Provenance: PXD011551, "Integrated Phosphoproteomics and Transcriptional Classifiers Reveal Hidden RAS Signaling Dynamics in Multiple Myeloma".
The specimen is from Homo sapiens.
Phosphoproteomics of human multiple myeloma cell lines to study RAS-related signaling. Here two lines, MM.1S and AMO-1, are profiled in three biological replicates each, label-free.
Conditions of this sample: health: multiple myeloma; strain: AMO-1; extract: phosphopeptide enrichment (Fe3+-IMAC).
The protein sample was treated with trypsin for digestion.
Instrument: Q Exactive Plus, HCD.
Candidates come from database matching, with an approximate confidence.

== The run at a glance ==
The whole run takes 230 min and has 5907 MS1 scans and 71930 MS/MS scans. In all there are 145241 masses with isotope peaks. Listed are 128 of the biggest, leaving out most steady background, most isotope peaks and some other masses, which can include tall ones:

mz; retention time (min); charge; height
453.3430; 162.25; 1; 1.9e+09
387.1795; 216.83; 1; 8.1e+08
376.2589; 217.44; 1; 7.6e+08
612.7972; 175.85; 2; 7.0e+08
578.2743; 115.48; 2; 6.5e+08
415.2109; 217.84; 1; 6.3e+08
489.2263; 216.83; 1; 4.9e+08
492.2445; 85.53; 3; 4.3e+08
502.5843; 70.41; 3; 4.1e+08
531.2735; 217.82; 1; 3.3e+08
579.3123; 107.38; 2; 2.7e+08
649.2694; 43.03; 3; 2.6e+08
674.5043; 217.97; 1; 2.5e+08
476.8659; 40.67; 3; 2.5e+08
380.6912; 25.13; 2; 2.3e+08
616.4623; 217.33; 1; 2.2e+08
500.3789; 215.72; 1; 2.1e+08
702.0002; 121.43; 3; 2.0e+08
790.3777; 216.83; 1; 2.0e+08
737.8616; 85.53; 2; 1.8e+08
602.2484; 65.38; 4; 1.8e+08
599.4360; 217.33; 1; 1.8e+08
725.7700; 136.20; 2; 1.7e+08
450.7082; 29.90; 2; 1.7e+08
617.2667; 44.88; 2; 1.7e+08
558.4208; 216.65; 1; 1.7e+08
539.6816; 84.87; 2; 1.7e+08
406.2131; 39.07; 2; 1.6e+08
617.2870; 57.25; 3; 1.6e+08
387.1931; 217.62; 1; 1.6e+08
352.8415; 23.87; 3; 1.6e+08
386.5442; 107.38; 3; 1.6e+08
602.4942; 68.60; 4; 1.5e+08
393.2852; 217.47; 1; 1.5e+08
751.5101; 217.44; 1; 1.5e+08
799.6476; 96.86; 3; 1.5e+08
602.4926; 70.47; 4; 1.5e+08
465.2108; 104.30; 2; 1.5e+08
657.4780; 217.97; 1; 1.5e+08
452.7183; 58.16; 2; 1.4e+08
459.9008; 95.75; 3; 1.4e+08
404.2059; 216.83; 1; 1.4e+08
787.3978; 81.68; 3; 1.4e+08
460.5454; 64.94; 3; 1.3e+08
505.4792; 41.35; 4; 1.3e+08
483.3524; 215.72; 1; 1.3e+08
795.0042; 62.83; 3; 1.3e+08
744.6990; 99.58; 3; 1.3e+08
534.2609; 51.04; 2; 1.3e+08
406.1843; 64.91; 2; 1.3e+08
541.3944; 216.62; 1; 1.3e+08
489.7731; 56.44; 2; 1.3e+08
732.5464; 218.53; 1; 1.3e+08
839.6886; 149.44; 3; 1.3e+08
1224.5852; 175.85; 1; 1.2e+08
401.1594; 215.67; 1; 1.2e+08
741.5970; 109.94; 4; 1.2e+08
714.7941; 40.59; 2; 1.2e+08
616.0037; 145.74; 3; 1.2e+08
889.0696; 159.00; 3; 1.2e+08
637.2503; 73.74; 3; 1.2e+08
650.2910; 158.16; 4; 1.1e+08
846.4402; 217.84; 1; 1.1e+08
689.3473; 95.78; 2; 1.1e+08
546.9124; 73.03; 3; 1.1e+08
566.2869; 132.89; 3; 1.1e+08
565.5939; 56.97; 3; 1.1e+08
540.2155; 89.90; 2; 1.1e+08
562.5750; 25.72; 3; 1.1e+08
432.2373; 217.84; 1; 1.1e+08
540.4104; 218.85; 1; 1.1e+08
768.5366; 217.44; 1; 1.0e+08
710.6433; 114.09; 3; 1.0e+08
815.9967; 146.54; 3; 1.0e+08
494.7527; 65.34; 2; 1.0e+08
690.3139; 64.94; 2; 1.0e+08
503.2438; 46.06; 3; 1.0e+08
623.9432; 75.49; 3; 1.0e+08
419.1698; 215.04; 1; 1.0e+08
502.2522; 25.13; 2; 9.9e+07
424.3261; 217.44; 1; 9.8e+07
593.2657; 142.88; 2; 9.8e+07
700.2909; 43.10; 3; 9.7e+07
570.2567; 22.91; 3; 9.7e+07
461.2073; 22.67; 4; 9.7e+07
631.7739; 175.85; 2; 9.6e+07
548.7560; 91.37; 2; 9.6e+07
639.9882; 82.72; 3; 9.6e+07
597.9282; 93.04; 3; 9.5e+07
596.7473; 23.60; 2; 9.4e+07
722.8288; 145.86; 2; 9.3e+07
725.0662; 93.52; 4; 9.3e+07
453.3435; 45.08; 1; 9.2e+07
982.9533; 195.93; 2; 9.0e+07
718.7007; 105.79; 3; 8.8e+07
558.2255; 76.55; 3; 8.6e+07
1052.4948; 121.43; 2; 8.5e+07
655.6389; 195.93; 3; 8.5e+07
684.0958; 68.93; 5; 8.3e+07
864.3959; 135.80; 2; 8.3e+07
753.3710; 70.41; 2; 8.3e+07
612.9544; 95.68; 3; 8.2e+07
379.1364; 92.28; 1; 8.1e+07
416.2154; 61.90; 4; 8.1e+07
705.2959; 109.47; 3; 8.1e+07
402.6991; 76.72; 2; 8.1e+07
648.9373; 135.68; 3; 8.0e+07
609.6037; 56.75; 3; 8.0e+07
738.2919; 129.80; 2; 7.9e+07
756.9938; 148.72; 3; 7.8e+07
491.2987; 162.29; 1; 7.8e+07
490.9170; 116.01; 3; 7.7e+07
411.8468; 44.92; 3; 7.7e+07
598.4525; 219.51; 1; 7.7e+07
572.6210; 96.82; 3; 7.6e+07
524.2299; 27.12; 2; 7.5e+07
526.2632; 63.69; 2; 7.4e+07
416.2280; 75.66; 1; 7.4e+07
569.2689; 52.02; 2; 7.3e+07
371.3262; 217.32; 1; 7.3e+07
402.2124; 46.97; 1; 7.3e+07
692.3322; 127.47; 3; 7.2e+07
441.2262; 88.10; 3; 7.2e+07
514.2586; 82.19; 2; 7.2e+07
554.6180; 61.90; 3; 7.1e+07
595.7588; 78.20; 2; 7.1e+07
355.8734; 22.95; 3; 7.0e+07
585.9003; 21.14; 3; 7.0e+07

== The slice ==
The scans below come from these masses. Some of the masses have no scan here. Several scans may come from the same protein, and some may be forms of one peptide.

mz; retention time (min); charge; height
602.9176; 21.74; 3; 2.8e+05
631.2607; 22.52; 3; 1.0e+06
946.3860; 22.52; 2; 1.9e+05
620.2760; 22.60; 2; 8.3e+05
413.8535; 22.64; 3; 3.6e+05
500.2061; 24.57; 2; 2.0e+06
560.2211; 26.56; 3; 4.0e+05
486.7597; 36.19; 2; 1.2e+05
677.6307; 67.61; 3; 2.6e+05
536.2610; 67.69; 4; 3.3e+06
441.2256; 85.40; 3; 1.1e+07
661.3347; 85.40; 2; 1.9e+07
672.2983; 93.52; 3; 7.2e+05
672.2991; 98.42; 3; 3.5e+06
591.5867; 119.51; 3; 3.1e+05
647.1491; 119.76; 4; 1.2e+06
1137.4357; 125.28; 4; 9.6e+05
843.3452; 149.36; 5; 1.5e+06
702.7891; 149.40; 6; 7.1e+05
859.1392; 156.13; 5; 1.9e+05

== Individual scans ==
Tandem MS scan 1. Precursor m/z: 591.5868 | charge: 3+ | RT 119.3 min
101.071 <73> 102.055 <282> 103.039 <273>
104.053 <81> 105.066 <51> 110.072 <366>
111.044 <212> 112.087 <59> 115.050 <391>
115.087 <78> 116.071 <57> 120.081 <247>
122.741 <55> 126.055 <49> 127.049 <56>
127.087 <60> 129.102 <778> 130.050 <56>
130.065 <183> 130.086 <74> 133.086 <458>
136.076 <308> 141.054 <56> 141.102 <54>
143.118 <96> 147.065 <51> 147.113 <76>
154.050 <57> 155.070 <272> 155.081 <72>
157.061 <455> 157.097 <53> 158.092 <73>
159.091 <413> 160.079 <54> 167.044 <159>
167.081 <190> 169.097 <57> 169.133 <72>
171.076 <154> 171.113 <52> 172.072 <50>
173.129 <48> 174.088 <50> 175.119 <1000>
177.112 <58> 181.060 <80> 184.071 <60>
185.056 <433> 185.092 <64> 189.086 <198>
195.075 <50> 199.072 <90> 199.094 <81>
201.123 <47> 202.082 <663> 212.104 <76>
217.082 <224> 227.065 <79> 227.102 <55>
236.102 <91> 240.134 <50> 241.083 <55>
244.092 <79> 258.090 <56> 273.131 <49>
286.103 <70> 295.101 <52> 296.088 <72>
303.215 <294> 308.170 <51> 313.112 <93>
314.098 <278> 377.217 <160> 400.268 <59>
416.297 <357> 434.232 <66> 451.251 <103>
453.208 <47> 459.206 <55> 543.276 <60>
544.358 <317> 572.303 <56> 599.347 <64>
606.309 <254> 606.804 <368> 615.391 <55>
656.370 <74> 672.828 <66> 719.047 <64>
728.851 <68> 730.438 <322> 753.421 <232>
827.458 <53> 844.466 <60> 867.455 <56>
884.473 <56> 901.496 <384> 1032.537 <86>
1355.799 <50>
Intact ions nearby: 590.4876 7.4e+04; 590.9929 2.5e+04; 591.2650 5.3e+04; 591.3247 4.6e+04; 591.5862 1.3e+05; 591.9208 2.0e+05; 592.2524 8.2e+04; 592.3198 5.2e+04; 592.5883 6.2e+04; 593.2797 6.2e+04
Proposed peptide: SNEDQS(+79.97)MGNWQIKR, 99%
Explained peaks:
y1 175.12
b2 202.08
b2-17 185.06
immonium W 159.09
y7 901.50
y3 416.30
y5 730.44
y4 544.36
y2 303.22
immonium E 102.06
b3-17 314.10
y7^2 451.25
b3-18 313.11
y8 1032.54
immonium M 104.05
y1-17 158.09
immonium Q 101.07
y11-98^2 672.83
b2-18 184.07
y6 844.47
immonium R-17 112.09
y7-17 884.47
y6-17 827.46
a2 174.09

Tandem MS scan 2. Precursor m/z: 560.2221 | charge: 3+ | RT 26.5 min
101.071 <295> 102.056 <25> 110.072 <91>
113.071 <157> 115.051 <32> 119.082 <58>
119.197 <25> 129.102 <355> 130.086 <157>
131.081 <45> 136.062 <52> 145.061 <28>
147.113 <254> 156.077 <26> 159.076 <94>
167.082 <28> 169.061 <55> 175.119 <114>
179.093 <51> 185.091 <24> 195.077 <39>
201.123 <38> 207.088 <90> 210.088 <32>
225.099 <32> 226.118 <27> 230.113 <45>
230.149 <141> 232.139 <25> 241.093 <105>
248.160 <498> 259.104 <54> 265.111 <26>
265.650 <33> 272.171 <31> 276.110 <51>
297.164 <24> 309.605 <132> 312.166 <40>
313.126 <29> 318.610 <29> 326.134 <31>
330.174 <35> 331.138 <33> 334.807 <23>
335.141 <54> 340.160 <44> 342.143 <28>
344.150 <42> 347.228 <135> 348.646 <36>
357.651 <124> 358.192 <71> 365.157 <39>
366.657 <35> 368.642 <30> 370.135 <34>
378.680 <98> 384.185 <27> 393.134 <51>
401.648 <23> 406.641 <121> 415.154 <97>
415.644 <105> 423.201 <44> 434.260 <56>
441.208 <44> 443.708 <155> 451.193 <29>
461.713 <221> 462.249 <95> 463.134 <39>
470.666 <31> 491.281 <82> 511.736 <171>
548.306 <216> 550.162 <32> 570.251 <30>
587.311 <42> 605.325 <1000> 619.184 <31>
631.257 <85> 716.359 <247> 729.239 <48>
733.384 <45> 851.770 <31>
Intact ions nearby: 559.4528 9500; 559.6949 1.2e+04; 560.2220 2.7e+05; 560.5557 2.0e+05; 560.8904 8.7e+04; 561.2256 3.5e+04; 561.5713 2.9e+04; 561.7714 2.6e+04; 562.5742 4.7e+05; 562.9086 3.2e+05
Proposed peptide: ASS(+79.97)HSS(+79.97)QTQGGGSVTK, 50% / ASS(+79.97)HS(+79.97)SQTQGGGSVTK, 15% / AS(+79.97)SHSS(+79.97)QTQGGGSVTK, 15% / ASSHS(+79.97)S(+79.97)QTQGGGSVTK, 10%
Explained peaks for the first candidate:
y7 605.33
y2 248.16
y1-18 129.10
immonium Q 101.07
y1 147.11
y8-17 716.36
y6 548.31
y1-17 130.09
y2-18 230.15
y3 347.23
b2 159.08
immonium H 110.07
internal-HS-18 207.09
y5 491.28
y8-18^2 358.19
y4 434.26
internal-GGGS 259.10
internal-QT 230.11
y8 733.38
a2 131.08
y7-18 587.31
b4 463.13
b4-98 365.16
internal-VT 201.12
y6-18^2 265.65
b5 550.16
internal-GG 115.05
internal-HS 225.10
b6-98 619.18
internal-GS 145.06

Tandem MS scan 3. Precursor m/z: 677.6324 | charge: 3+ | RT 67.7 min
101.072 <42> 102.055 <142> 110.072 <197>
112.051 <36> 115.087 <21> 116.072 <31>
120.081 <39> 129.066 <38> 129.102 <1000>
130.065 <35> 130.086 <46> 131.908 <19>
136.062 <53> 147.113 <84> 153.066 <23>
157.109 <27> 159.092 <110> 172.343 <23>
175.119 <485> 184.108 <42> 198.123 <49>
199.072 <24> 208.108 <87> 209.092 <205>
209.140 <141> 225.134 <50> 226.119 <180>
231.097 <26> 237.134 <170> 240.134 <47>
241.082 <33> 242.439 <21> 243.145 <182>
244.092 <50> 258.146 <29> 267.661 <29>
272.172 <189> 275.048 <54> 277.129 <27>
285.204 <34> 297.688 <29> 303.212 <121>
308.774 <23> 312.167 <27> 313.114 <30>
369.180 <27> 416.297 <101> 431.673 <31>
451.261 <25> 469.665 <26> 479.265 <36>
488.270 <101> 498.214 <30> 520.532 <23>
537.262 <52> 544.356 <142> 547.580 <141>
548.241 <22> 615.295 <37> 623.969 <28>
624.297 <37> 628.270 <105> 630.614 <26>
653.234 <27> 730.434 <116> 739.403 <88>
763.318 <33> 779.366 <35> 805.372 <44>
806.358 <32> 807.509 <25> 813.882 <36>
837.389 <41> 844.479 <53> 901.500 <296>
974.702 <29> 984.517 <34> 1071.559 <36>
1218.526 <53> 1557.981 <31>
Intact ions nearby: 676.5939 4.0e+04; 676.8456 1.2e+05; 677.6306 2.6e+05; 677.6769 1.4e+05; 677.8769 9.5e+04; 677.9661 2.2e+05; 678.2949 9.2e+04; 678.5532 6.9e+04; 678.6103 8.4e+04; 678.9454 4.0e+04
Relative to scan 1, this peptide measures about 258.14 Da heavier. Shared peaks include scan 1's y1, y2, y3, y4, y5, y6 and y7.
Proposed peptide: NKS(+79.97)NEDQSM(+15.99)GNWQIKR, 80% / NKSNEDQS(+79.97)M(+15.99)GNWQIKR, 15%
Explained peaks for the first candidate:
y1 175.12
y7 901.50
b2 243.15
b2-17 226.12
immonium E 102.06
y4 544.36
y2 303.21
y5 730.43
immonium W 159.09
y3 416.30
y6 844.48
b2-18 225.13
immonium Q 101.07
y2-18 285.20
y1-18 157.11
b5 653.23
b3-98 312.17

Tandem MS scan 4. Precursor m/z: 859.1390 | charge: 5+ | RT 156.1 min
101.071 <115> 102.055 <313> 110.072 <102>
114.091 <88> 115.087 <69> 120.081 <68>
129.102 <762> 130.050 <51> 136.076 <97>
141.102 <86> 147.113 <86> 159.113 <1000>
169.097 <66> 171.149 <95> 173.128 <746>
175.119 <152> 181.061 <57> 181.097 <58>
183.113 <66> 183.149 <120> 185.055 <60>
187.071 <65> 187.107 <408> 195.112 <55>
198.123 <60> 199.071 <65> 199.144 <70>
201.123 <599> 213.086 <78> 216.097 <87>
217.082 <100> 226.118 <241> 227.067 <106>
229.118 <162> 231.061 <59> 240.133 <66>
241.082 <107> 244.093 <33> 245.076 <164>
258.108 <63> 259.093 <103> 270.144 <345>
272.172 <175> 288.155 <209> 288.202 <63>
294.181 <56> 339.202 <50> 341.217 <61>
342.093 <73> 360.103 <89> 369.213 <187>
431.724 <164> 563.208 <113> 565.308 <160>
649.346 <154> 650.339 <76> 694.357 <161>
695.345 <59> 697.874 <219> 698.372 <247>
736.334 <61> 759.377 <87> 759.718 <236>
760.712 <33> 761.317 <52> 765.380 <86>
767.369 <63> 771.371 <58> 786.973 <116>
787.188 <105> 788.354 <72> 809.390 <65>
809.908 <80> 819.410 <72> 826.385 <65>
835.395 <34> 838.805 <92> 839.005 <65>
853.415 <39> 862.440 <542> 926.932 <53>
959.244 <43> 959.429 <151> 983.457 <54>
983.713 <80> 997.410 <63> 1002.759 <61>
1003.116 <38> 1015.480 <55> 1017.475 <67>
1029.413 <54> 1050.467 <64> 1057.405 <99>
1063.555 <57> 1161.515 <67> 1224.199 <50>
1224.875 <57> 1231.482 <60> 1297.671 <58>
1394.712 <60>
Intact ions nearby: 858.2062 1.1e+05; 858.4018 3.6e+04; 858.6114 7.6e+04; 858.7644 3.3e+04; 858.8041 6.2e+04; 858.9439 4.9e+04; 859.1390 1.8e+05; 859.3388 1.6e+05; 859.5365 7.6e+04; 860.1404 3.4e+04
Proposed peptide: SVTVVEDDEDEDGDDLLHHHHGSHC(+57.02)S(+79.97)SS(+79.97)GDPAEYNLR selected as M+1, 10% / SVTVVEDDEDEDGDDLLHHHHGSHC(+57.02)S(+79.97)S(+79.97)SGDPAEYNLR selected as M+1, 10% / SVTVVEDDEDEDGDDLLHHHHGSHC(+57.02)SS(+79.97)S(+79.97)GDPAEYNLR selected as M+1, 10% / SVTVVEDDEDEDGDDLLHHHHGS(+79.97)HC(+57.02)SSS(+79.97)GDPAEYNLR selected as M+1, 10%
Explained peaks for the first candidate:
a2 159.11
y7 862.44
b2 187.11
b3-18 270.14
immonium E 102.06
b3 288.16
b4-18 369.21
y7^2 431.72
y5 694.36
y4 565.31
y1 175.12
immonium H 110.07
immonium Y 136.08
internal-EDD 360.10
internal-EDD-18 342.09
b2-18 169.10
y2 288.20

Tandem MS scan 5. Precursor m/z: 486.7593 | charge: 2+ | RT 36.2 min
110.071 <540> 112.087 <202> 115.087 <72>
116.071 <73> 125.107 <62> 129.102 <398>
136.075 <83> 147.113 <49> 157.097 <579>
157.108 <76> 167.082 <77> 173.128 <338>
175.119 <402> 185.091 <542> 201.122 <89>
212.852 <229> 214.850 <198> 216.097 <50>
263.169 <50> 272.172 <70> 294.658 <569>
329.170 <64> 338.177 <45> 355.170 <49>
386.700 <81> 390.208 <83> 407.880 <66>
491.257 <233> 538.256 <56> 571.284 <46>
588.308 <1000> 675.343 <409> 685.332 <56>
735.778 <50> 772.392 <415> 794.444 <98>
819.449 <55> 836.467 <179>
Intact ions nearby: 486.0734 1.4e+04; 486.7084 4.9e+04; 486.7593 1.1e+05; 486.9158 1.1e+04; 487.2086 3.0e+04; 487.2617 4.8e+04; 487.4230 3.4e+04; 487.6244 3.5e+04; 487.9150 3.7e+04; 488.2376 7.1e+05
Proposed peptide: LSPSPTSQR, 99%
Explained peaks:
y5 588.31
internal-SP-28 157.10
y5^2 294.66
internal-SP 185.09
y7 772.39
y6 675.34
y1 175.12
a2 173.13
y4 491.26
immonium R-17 112.09
b2 201.12
y3 390.21
y7^2 386.70
internal-SP-18 167.08
y1-18 157.11
y6-18^2 329.17
internal-SQ 216.10
y5-17 571.28
y6^2 338.18

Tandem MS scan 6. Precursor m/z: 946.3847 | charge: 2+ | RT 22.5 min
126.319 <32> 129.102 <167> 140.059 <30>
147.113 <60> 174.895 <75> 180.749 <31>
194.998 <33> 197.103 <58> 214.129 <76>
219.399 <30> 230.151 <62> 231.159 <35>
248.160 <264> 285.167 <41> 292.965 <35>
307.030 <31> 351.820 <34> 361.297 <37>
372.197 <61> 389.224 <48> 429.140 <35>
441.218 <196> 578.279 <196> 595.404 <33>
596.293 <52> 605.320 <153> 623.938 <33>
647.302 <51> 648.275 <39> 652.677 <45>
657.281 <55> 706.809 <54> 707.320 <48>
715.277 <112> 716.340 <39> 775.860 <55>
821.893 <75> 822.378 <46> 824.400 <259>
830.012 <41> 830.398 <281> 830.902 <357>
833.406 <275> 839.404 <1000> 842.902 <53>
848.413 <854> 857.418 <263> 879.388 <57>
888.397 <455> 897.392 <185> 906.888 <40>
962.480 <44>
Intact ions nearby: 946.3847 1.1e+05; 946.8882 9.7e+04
Proposed peptide: GRASSHS(+79.97)S(+79.97)QTQGGGSVTK, 45% / GRASS(+79.97)HSS(+79.97)QTQGGGSVTK, 20% / GRASS(+79.97)HS(+79.97)SQTQGGGSVTK, 10% / GRASSHS(+79.97)SQT(+79.97)QGGGSVTK, 5%
Explained peaks for the first candidate:
y2 248.16
b5-18 441.22
b6-18 578.28
precursor-98^2 897.39
y1-18 129.10
y7 605.32
b2 214.13
y2-18 230.15
b4 372.20
y1 147.11
b2-17 197.10
b6 596.29
y10 962.48
b3 285.17

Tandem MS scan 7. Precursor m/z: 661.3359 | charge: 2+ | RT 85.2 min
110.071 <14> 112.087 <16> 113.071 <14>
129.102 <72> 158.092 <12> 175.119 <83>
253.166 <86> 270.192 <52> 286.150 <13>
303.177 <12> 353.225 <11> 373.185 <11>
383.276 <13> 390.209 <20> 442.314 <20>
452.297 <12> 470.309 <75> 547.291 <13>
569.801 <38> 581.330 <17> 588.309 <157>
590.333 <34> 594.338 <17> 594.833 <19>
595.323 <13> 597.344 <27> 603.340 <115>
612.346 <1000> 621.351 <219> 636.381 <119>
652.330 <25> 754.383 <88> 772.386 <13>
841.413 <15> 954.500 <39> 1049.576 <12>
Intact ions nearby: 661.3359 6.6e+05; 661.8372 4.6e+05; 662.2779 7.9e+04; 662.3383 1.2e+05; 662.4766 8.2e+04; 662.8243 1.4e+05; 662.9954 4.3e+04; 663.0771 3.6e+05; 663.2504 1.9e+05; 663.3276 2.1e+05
Against scan 5, this peptide measures about 349.15 Da heavier. Shared peaks include that scan's y1, y3 and y5.
Proposed peptide: LRLSPS(+79.97)PTSQR, 90% / LRLS(+79.97)PSPTSQR, 10%
Explained peaks for the first candidate:
precursor-98^2 612.35
y5 588.31
b6-98 636.38
y7-98 754.38
b2-17 253.17
y1 175.12
b4 470.31
b2 270.19
y9-98 954.50
precursor-18^2 652.33
a4 442.31
y3 390.21
immonium R-17 112.09
y8-98 841.41
b3 383.28
y2-17 286.15
b10-98 1049.58
y1-17 158.09
b4-18 452.30
y2 303.18
y3-17 373.19

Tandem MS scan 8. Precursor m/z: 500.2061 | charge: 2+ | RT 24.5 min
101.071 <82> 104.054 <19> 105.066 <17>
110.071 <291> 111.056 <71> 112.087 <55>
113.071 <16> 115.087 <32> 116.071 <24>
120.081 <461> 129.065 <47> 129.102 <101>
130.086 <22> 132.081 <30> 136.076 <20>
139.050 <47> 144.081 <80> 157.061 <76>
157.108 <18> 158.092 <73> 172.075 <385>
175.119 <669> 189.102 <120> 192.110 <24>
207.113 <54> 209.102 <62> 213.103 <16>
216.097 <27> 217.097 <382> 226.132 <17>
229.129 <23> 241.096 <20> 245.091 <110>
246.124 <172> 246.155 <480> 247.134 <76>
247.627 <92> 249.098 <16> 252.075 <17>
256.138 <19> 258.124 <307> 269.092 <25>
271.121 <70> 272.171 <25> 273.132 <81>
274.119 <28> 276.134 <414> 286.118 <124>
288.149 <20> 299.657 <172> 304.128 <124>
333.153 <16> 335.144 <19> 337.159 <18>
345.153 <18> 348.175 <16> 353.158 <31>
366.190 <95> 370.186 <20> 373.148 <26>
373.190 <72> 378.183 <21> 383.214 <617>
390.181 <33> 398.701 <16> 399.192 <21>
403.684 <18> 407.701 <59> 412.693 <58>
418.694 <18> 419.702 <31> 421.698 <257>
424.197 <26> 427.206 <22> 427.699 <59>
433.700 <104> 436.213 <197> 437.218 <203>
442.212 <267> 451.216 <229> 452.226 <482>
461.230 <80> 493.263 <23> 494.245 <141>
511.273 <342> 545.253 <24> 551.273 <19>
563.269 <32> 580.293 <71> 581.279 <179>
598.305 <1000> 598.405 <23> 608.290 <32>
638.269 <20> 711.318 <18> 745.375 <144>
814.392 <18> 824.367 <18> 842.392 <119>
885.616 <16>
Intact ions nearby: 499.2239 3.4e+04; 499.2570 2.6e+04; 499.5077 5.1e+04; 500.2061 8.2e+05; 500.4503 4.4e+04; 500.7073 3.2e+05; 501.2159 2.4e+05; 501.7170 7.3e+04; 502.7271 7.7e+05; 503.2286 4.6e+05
Proposed peptide: SS(+79.97)FSQHAR, 95%
Explained peaks:
y5 598.31
y1 175.12
y3 383.21
y2 246.16
immonium F 120.08
y4 511.27
immonium H 110.07
precursor-98^2 451.22
y5-17 581.28
y5^2 299.66
y6 745.38
y4-17 494.25
b3-98 304.13
y3-17 366.19
y4-17^2 247.63
immonium Q 101.07
b2-98 157.06
y1-17 158.09
y6^2 373.19
y5-18 580.29
internal-HA 209.10
y7-98^2 407.70
immonium R-17 112.09
internal-SQH 353.16
internal-SQ 216.10
y4-18 493.26
y2-17 229.13
y4^2 256.14
internal-SQH-18 335.14
y1-18 157.11
internal-QHA 337.16
y7-98 814.39

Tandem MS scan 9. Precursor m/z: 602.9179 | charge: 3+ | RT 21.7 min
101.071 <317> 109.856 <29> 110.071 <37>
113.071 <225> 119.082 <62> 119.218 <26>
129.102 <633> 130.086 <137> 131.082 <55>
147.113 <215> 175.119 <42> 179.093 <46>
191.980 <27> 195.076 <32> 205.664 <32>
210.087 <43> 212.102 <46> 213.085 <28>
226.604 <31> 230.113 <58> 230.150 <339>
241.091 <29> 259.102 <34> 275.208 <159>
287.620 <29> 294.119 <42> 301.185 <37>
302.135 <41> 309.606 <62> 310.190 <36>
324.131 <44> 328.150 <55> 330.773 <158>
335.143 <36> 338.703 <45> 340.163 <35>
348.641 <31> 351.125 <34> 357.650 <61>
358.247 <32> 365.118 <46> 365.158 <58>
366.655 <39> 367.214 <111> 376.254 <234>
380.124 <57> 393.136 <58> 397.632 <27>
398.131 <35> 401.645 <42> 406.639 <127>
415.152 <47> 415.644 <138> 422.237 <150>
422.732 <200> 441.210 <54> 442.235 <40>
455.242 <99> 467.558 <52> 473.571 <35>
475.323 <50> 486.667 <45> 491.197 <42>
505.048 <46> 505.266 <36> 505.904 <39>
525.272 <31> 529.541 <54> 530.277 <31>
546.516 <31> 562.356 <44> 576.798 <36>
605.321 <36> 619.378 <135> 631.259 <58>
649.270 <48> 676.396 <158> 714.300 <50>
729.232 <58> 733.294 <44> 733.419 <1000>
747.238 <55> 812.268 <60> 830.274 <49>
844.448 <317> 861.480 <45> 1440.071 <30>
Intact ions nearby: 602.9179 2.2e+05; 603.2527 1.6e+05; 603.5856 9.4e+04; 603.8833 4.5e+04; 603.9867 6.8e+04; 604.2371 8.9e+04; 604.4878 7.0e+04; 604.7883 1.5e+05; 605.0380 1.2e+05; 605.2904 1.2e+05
Proposed peptide: ASS(+79.97)HS(+79.97)SQTQGGGSVTKK, 25% / ASS(+79.97)HSS(+79.97)QTQGGGSVTKK, 20% / AS(+79.97)SHS(+79.97)SQTQGGGSVTKK, 20% / AS(+79.97)SHSS(+79.97)QTQGGGSVTKK, 20%
Explained peaks for the first candidate:
y8 733.42
y1-18 129.10
internal-TK 230.15
immonium Q 101.07
y9-17 844.45
y3 376.25
y1 147.11
y9-17^2 422.73
y2 275.21
y7 676.40
y9-18^2 422.24
y1-17 130.09
y6 619.38
y8^2 367.21
internal-QT 230.11
b4-98 365.16
a2 131.08
b7-98 747.24
y4 475.32
internal-QT-18 212.10
y9 861.48
y7^2 338.70
y5 562.36
y6-18^2 301.19
immonium H 110.07
y6^2 310.19
internal-GGGS 259.10
y3-18 358.25

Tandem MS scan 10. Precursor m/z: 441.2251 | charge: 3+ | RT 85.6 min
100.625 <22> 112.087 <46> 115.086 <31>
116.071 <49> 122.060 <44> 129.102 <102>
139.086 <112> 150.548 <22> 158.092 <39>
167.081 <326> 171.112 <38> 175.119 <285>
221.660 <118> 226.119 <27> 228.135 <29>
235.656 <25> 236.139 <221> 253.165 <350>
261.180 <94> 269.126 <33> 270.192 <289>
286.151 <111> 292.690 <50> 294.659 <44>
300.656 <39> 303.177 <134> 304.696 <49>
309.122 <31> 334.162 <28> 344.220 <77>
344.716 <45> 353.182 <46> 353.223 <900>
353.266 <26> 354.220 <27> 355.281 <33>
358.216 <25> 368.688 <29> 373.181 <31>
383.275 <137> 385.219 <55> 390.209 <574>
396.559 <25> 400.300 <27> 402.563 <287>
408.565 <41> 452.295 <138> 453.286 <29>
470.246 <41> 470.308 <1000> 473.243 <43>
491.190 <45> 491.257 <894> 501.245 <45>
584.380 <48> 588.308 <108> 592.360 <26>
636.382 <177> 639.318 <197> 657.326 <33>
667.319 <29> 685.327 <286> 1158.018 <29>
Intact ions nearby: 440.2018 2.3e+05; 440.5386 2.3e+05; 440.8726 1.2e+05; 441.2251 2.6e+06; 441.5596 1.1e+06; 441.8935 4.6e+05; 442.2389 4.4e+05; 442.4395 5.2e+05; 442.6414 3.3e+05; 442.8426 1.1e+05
The same neutral mass as scan 7, at another charge and at about the same time. Recurring here: that scan's b2, b3, b4, y1, y2, y3 and y5.
Proposed peptide: LRLSPS(+79.97)PTSQR, 95%
Explained peaks:
b4 470.31
y4 491.26
y3 390.21
b2-17 253.17
b2 270.19
y1 175.12
b6-98 636.38
b4-18 452.30
b3 383.28
y2 303.18
y2-17 286.15
y5 588.31
immonium R-17 112.09
b9-18^2 501.25
y5^2 294.66
y4-18 473.24
precursor-98^3 408.57
y1-17 158.09
a3 355.28
y6-98 657.33
y3-17 373.18
b4-17 453.29
b4^2 235.66

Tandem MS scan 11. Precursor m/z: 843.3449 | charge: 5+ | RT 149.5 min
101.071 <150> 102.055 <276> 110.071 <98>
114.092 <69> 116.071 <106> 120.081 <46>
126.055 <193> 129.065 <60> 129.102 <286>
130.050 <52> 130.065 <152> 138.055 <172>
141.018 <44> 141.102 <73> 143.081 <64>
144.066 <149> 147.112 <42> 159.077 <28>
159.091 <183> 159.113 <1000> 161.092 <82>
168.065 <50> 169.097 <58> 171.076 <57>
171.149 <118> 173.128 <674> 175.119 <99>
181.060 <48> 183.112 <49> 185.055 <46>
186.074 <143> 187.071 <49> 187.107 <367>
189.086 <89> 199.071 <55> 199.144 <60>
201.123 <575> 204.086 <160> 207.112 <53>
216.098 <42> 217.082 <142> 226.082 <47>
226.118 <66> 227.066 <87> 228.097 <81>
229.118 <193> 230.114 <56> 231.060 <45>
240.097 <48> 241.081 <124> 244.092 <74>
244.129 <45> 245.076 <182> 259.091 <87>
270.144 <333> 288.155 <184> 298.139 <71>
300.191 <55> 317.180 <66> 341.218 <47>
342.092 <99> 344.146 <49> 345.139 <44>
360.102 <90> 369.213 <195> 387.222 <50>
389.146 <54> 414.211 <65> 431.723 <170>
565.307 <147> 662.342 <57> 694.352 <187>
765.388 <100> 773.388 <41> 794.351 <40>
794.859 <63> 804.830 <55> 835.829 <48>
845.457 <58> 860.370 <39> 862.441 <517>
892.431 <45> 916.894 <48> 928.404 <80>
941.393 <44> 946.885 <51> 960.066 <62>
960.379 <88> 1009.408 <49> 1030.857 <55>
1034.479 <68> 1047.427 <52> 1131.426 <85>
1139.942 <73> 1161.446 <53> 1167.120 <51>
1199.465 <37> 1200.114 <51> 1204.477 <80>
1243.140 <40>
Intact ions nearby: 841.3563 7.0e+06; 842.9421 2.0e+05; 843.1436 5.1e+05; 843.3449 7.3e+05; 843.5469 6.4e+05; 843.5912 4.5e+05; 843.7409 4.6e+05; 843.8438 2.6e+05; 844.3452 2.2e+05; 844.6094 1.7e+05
Proposed peptide: SVTVVEDDEDEDGDDLLHHHHGSHC(+57.02)SSS(+79.97)GDPAEYNLR selected as M+2, 25% / SVTVVEDDEDEDGDDLLHHHHGSHC(+57.02)SS(+79.97)SGDPAEYNLR selected as M+2, 25% / SVTVVEDDEDEDGDDLLHHHHGSHC(+57.02)S(+79.97)SSGDPAEYNLR selected as M+2, 25% / SVTVVEDDEDEDGDDLLHHHHGS(+79.97)HC(+57.02)SSSGDPAEYNLR selected as M+2, 10%
Explained peaks for the first candidate:
a2 159.11
y7 862.44
b2 187.11
b3-18 270.14
immonium E 102.06
b4-18 369.21
y5 694.35
b3 288.16
y7^2 431.72
y4 565.31
y6 765.39
internal-EDD-18 342.09
y1 175.12
immonium H 110.07
internal-EDD 360.10
internal-PAE 298.14
y9 1034.48
y25^3 960.07
b2-18 169.10
internal-VTV 300.19
b4 387.22
internal-VED 344.15
y31^3 1199.47

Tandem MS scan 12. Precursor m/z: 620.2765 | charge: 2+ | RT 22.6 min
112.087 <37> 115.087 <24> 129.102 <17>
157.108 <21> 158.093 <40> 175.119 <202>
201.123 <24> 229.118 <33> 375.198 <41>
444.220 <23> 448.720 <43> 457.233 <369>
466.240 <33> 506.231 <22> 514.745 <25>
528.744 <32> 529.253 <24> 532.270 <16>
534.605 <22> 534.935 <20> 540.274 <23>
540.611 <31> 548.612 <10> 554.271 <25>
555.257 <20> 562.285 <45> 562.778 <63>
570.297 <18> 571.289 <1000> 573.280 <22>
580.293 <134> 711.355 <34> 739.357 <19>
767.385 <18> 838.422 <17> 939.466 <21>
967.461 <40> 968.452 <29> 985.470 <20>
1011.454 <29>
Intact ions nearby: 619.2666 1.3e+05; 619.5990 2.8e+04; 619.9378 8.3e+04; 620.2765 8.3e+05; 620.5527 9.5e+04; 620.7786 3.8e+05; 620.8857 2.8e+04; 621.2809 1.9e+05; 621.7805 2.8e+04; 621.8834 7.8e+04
Proposed peptide: LDNARQS(+79.97)AER, 99%
Explained peaks:
precursor-98^2 571.29
y8-98^2 457.23
y1 175.12
y3 375.20
b9-98 967.46
y1-17 158.09
immonium R-17 112.09
b2 229.12
y9-98^2 514.75
a2 201.12
y4-98 444.22
y1-18 157.11
b7-98 767.39
b5 570.30
b8-98 838.42

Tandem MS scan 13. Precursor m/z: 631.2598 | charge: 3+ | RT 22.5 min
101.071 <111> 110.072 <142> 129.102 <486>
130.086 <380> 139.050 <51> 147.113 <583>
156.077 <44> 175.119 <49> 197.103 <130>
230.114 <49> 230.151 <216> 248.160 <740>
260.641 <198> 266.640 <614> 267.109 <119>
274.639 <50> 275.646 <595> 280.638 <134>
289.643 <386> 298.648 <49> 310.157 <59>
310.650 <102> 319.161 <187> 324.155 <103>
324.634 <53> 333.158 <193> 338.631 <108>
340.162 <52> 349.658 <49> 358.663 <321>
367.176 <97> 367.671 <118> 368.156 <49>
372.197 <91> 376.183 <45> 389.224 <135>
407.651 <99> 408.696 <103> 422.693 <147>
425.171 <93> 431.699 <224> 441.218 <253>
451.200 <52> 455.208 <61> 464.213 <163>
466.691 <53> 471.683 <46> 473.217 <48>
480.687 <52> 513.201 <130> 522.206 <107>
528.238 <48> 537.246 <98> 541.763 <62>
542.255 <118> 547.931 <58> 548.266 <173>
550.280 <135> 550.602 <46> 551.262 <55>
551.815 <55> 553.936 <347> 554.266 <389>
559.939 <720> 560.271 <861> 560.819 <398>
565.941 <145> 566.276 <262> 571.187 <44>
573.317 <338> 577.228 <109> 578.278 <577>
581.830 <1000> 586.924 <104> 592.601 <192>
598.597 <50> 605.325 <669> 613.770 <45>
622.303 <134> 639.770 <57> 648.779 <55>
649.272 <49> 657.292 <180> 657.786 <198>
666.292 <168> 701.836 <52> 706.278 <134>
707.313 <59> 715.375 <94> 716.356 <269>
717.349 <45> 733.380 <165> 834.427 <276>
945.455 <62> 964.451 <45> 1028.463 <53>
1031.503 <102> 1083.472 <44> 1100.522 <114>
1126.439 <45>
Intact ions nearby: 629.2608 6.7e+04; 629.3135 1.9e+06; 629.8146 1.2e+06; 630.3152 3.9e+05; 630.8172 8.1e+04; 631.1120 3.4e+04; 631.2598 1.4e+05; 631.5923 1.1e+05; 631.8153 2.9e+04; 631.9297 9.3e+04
Proposed peptide: GRASS(+79.97)HSS(+79.97)QTQGGGSVTK, 80% / GRASS(+79.97)HS(+79.97)SQTQGGGSVTK, 5% / GRASSHS(+79.97)S(+79.97)QTQGGGSVTK, 5%
Explained peaks for the first candidate:
y2 248.16
y7 605.33
y1 147.11
b6-98 578.28
y1-18 129.10
b6-98^2 289.64
y1-17 130.09
y9 834.43
y8-17 716.36
b5-98 441.22
y2-18 230.15
b7-98^2 333.16
y8 733.38
immonium H 110.07
b2-17 197.10
immonium Q 101.07
b6^2 338.63
y11-98 1031.50
y8-18 715.38
b4 372.20
y10-17 945.46
b9-98^2 480.69
precursor-98^3 598.60

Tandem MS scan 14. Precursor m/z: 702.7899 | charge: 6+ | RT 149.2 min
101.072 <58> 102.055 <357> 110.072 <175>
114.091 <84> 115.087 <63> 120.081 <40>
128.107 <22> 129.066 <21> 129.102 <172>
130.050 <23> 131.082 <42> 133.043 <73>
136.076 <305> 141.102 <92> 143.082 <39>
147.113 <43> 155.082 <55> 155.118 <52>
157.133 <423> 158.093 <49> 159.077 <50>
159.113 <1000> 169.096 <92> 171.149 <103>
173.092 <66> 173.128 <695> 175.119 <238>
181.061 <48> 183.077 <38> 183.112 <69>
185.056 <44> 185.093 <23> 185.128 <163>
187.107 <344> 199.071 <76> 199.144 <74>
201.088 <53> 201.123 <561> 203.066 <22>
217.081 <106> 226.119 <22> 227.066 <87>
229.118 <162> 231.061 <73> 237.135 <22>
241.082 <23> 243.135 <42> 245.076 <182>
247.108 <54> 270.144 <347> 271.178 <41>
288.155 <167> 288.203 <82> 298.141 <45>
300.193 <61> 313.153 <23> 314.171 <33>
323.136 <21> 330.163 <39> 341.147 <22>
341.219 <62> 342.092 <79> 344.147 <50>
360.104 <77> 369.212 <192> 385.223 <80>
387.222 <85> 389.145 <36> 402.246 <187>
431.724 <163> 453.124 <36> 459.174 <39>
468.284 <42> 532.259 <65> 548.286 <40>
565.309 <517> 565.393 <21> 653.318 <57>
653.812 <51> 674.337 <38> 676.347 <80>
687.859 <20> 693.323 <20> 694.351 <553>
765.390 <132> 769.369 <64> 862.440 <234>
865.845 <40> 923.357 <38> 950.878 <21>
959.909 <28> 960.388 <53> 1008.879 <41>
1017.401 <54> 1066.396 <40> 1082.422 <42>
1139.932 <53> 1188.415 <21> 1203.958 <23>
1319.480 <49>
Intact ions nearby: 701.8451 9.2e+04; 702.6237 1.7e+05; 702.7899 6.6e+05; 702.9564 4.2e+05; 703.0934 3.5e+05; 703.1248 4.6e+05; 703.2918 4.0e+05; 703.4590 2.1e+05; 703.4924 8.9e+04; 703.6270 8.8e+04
Proposed peptide: SVTVVEDDEDEDGDDLLHHHHGSHC(+57.02)SSS(+79.97)GDPAEYNLR selected as M+1, 35% / SVTVVEDDEDEDGDDLLHHHHGSHC(+57.02)SS(+79.97)SGDPAEYNLR selected as M+1, 30% / SVTVVEDDEDEDGDDLLHHHHGSHC(+57.02)S(+79.97)SSGDPAEYNLR selected as M+1, 15% / SVTVVEDDEDEDGDDLLHHHHGS(+79.97)HC(+57.02)SSSGDPAEYNLR selected as M+1, 5%
Explained peaks for the first candidate:
a2 159.11
internal-VT-28 173.13
internal-VT 201.12
y5 694.35
y4 565.31
immonium E 102.06
b3-18 270.14
b2 187.11
immonium Y 136.08
y1 175.12
y7 862.44
b4-18 369.21
y3 402.25
internal-ED 245.08
immonium H 110.07
b3 288.16
y7^2 431.72
internal-VE 229.12
y6 765.39
internal-ED-28 217.08
internal-VV-28 171.15
b2-18 169.10
internal-ED-18 227.07
b4 387.22
y2 288.20
y3-17 385.22
y5-18 676.35
internal-EDD-18 342.09
internal-EDD 360.10
internal-VV 199.14
immonium C(cam) 133.04
internal-DD 231.06
internal-VT-18 183.11
internal-AE-28 173.09
internal-VTV 300.19
internal-AE 201.09
internal-VED 344.15
y1-17 158.09
internal-PAE 298.14
b5-18 468.28
y2-17 271.18
y4-17 548.29
internal-VEDD 459.17
internal-AE-18 183.08
internal-DD-28 203.07
internal-GDPA 341.15

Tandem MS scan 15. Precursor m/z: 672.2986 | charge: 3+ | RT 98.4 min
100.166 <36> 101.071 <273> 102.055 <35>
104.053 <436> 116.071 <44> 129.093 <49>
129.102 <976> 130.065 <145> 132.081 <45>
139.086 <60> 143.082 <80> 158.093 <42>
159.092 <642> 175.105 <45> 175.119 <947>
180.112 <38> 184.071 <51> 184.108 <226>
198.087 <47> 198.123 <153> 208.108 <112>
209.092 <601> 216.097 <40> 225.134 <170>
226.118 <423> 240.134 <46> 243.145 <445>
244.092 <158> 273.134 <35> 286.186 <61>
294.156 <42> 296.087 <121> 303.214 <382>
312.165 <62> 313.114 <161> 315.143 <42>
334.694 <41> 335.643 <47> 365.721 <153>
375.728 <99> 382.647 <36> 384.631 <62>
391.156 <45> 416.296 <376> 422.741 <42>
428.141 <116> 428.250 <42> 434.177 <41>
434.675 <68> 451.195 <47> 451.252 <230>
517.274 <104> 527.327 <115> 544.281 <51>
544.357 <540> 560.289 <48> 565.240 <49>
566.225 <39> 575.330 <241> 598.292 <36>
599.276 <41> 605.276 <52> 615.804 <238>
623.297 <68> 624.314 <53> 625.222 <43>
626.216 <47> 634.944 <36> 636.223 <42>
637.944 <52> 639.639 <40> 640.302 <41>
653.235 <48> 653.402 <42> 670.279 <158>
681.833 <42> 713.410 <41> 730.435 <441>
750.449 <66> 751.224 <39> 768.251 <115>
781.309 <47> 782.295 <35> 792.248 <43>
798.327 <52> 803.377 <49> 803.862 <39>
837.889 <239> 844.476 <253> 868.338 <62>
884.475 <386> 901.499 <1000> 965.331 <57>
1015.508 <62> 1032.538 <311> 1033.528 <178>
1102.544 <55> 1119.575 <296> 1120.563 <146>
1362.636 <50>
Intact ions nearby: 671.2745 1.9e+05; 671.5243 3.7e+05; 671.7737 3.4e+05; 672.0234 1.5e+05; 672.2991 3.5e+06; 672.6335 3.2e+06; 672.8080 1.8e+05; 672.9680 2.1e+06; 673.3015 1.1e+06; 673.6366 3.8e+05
Against scan 1, this peptide measures about 242.14 Da heavier. Shared peaks include that scan's y2, y3, y4, y5, y6, y7, y7^2 and y8.
Proposed peptide: NKS(+79.97)NEDQSMGNWQIKR, 99%
Explained peaks:
y7 901.50
y1 175.12
immonium W 159.09
y4 544.36
b2 243.15
y5 730.44
immonium M 104.05
b2-17 226.12
y7-17 884.48
y2 303.21
y3 416.30
y8 1032.54
y9 1119.58
immonium Q 101.07
y6 844.48
y14-98^2 837.89
y10-17^2 615.80
y7^2 451.25
b2-18 225.13
internal-NE 244.09
b6-98 670.28
y5^2 365.72
b6 768.25
y4-17 527.33
b3-98 312.17
y8-17 1015.51
b6^2 384.63
y2-17 286.19
b8-18 965.33
y9-17 1102.54
y10^2 624.31
y13^2 803.38
y9^2 560.29
b5 653.24
b6-98^2 335.64
internal-QS-18 198.09
y6^2 422.74
internal-WQ 315.14
y1-17 158.09
y11^2 681.83
y5-17 713.41
precursor-98^3 639.64
internal-QS 216.10
b6-17 751.22
immonium E 102.06

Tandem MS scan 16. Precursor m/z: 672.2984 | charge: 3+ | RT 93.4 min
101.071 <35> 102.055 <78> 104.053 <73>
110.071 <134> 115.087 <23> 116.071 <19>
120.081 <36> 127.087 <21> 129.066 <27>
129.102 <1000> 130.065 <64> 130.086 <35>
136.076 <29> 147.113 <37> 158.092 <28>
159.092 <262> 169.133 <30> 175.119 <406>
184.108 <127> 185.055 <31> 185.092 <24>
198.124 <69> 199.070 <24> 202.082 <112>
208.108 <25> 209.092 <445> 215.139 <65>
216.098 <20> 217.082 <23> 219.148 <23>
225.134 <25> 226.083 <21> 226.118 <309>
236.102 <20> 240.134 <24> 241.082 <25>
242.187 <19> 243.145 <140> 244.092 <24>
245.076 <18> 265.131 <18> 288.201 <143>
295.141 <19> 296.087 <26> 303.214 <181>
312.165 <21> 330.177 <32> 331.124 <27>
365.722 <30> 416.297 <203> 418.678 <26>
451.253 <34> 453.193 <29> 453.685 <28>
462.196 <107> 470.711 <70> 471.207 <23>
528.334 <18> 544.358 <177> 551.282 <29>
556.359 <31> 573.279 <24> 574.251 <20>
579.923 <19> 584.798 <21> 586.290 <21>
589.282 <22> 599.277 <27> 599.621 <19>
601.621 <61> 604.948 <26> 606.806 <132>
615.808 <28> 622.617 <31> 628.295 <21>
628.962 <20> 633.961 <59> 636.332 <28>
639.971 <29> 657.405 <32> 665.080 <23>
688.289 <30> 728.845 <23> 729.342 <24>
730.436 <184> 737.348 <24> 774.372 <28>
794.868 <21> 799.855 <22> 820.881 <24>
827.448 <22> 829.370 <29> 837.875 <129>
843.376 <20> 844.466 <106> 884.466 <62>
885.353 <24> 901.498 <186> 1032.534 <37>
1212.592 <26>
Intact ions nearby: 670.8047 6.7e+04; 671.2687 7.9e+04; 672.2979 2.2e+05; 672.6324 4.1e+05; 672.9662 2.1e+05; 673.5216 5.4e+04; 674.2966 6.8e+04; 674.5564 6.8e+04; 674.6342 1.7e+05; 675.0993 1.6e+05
Same precursor as scan 15, but 5 min earlier. A modification may sit on another residue here, which would move the fragments between the two sites. Shared peaks include that scan's y2, y3, y4, y5, y5^2, y7, y7^2 and y8.
Proposed peptide: NKSNEDQS(+79.97)MGNWQIKR, 99%
Explained peaks:
y1 175.12
b2-17 226.12
immonium W 159.09
y3 416.30
y7 901.50
y5 730.44
y2 303.21
y4 544.36
b2 243.15
internal-SN 202.08
immonium E 102.06
immonium M 104.05
y7-17 884.47
y8 1032.53
immonium Q 101.07
y7^2 451.25
b3 330.18
b6 688.29
y5^2 365.72
y9-98^2 551.28
y1-17 158.09
internal-SNE 331.12
b2-18 225.13
y12-98^2 737.35
internal-NE 244.09
internal-ED-28 217.08
y6-17 827.45
internal-NE-18 226.08
b3-18 312.17
internal-NE-28 216.10
internal-IK 242.19
internal-ED 245.08

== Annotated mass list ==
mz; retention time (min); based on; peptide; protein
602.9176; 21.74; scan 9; ASS(+79.97)HS(+79.97)SQTQGGGSVTKK (site uncertain); LMNA
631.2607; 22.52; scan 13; GRASS(+79.97)HSS(+79.97)QTQGGGSVTK (site uncertain); LMNA
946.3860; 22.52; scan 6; GRASSHS(+79.97)S(+79.97)QTQGGGSVTK (only a guess); LMNA, if the peptide is right
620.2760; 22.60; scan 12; LDNARQS(+79.97)AER; LMNA
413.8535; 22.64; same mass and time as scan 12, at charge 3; LDNARQS(+79.97)AER; LMNA
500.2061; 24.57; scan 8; SS(+79.97)FSQHAR; LMNA
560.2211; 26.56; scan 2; ASS(+79.97)HSS(+79.97)QTQGGGSVTK (site uncertain); LMNA
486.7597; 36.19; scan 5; LSPSPTSQR; LMNA
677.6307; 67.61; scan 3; NKS(+79.97)NEDQSM(+15.99)GNWQIKR (site uncertain); LMNA
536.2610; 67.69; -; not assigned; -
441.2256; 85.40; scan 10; LRLSPS(+79.97)PTSQR; LMNA
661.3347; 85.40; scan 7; LRLSPS(+79.97)PTSQR (site uncertain); LMNA
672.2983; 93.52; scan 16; NKSNEDQS(+79.97)MGNWQIKR; LMNA
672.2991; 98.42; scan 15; NKS(+79.97)NEDQSMGNWQIKR; LMNA
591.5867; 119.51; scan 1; SNEDQS(+79.97)MGNWQIKR; LMNA
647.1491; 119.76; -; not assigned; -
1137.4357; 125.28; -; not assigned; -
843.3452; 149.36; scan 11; SVTVVEDDEDEDGDDLLHHHHGSHC(+57.02)SSS(+79.97)GDPAEYNLR selected as M+2 (site uncertain); LMNA
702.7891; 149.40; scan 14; SVTVVEDDEDEDGDDLLHHHHGSHC(+57.02)SSS(+79.97)GDPAEYNLR selected as M+1 (site uncertain); LMNA
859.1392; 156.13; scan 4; SVTVVEDDEDEDGDDLLHHHHGSHC(+57.02)S(+79.97)SS(+79.97)GDPAEYNLR selected as M+1 (only a guess); LMNA, if the peptide is right

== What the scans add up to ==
- Scans 1, 2, 3, 5, 7, 8, 9, 10, 11, 12, 13, 14, 15 and 16: 10 peptides of Prelamin-A/C (LMNA, P02545). These scans cover residues 271-280, 387-397, 400-418, 428-435, 456-471 and 546-582 of its 664 residues. Scans 4 and 6 may belong here too.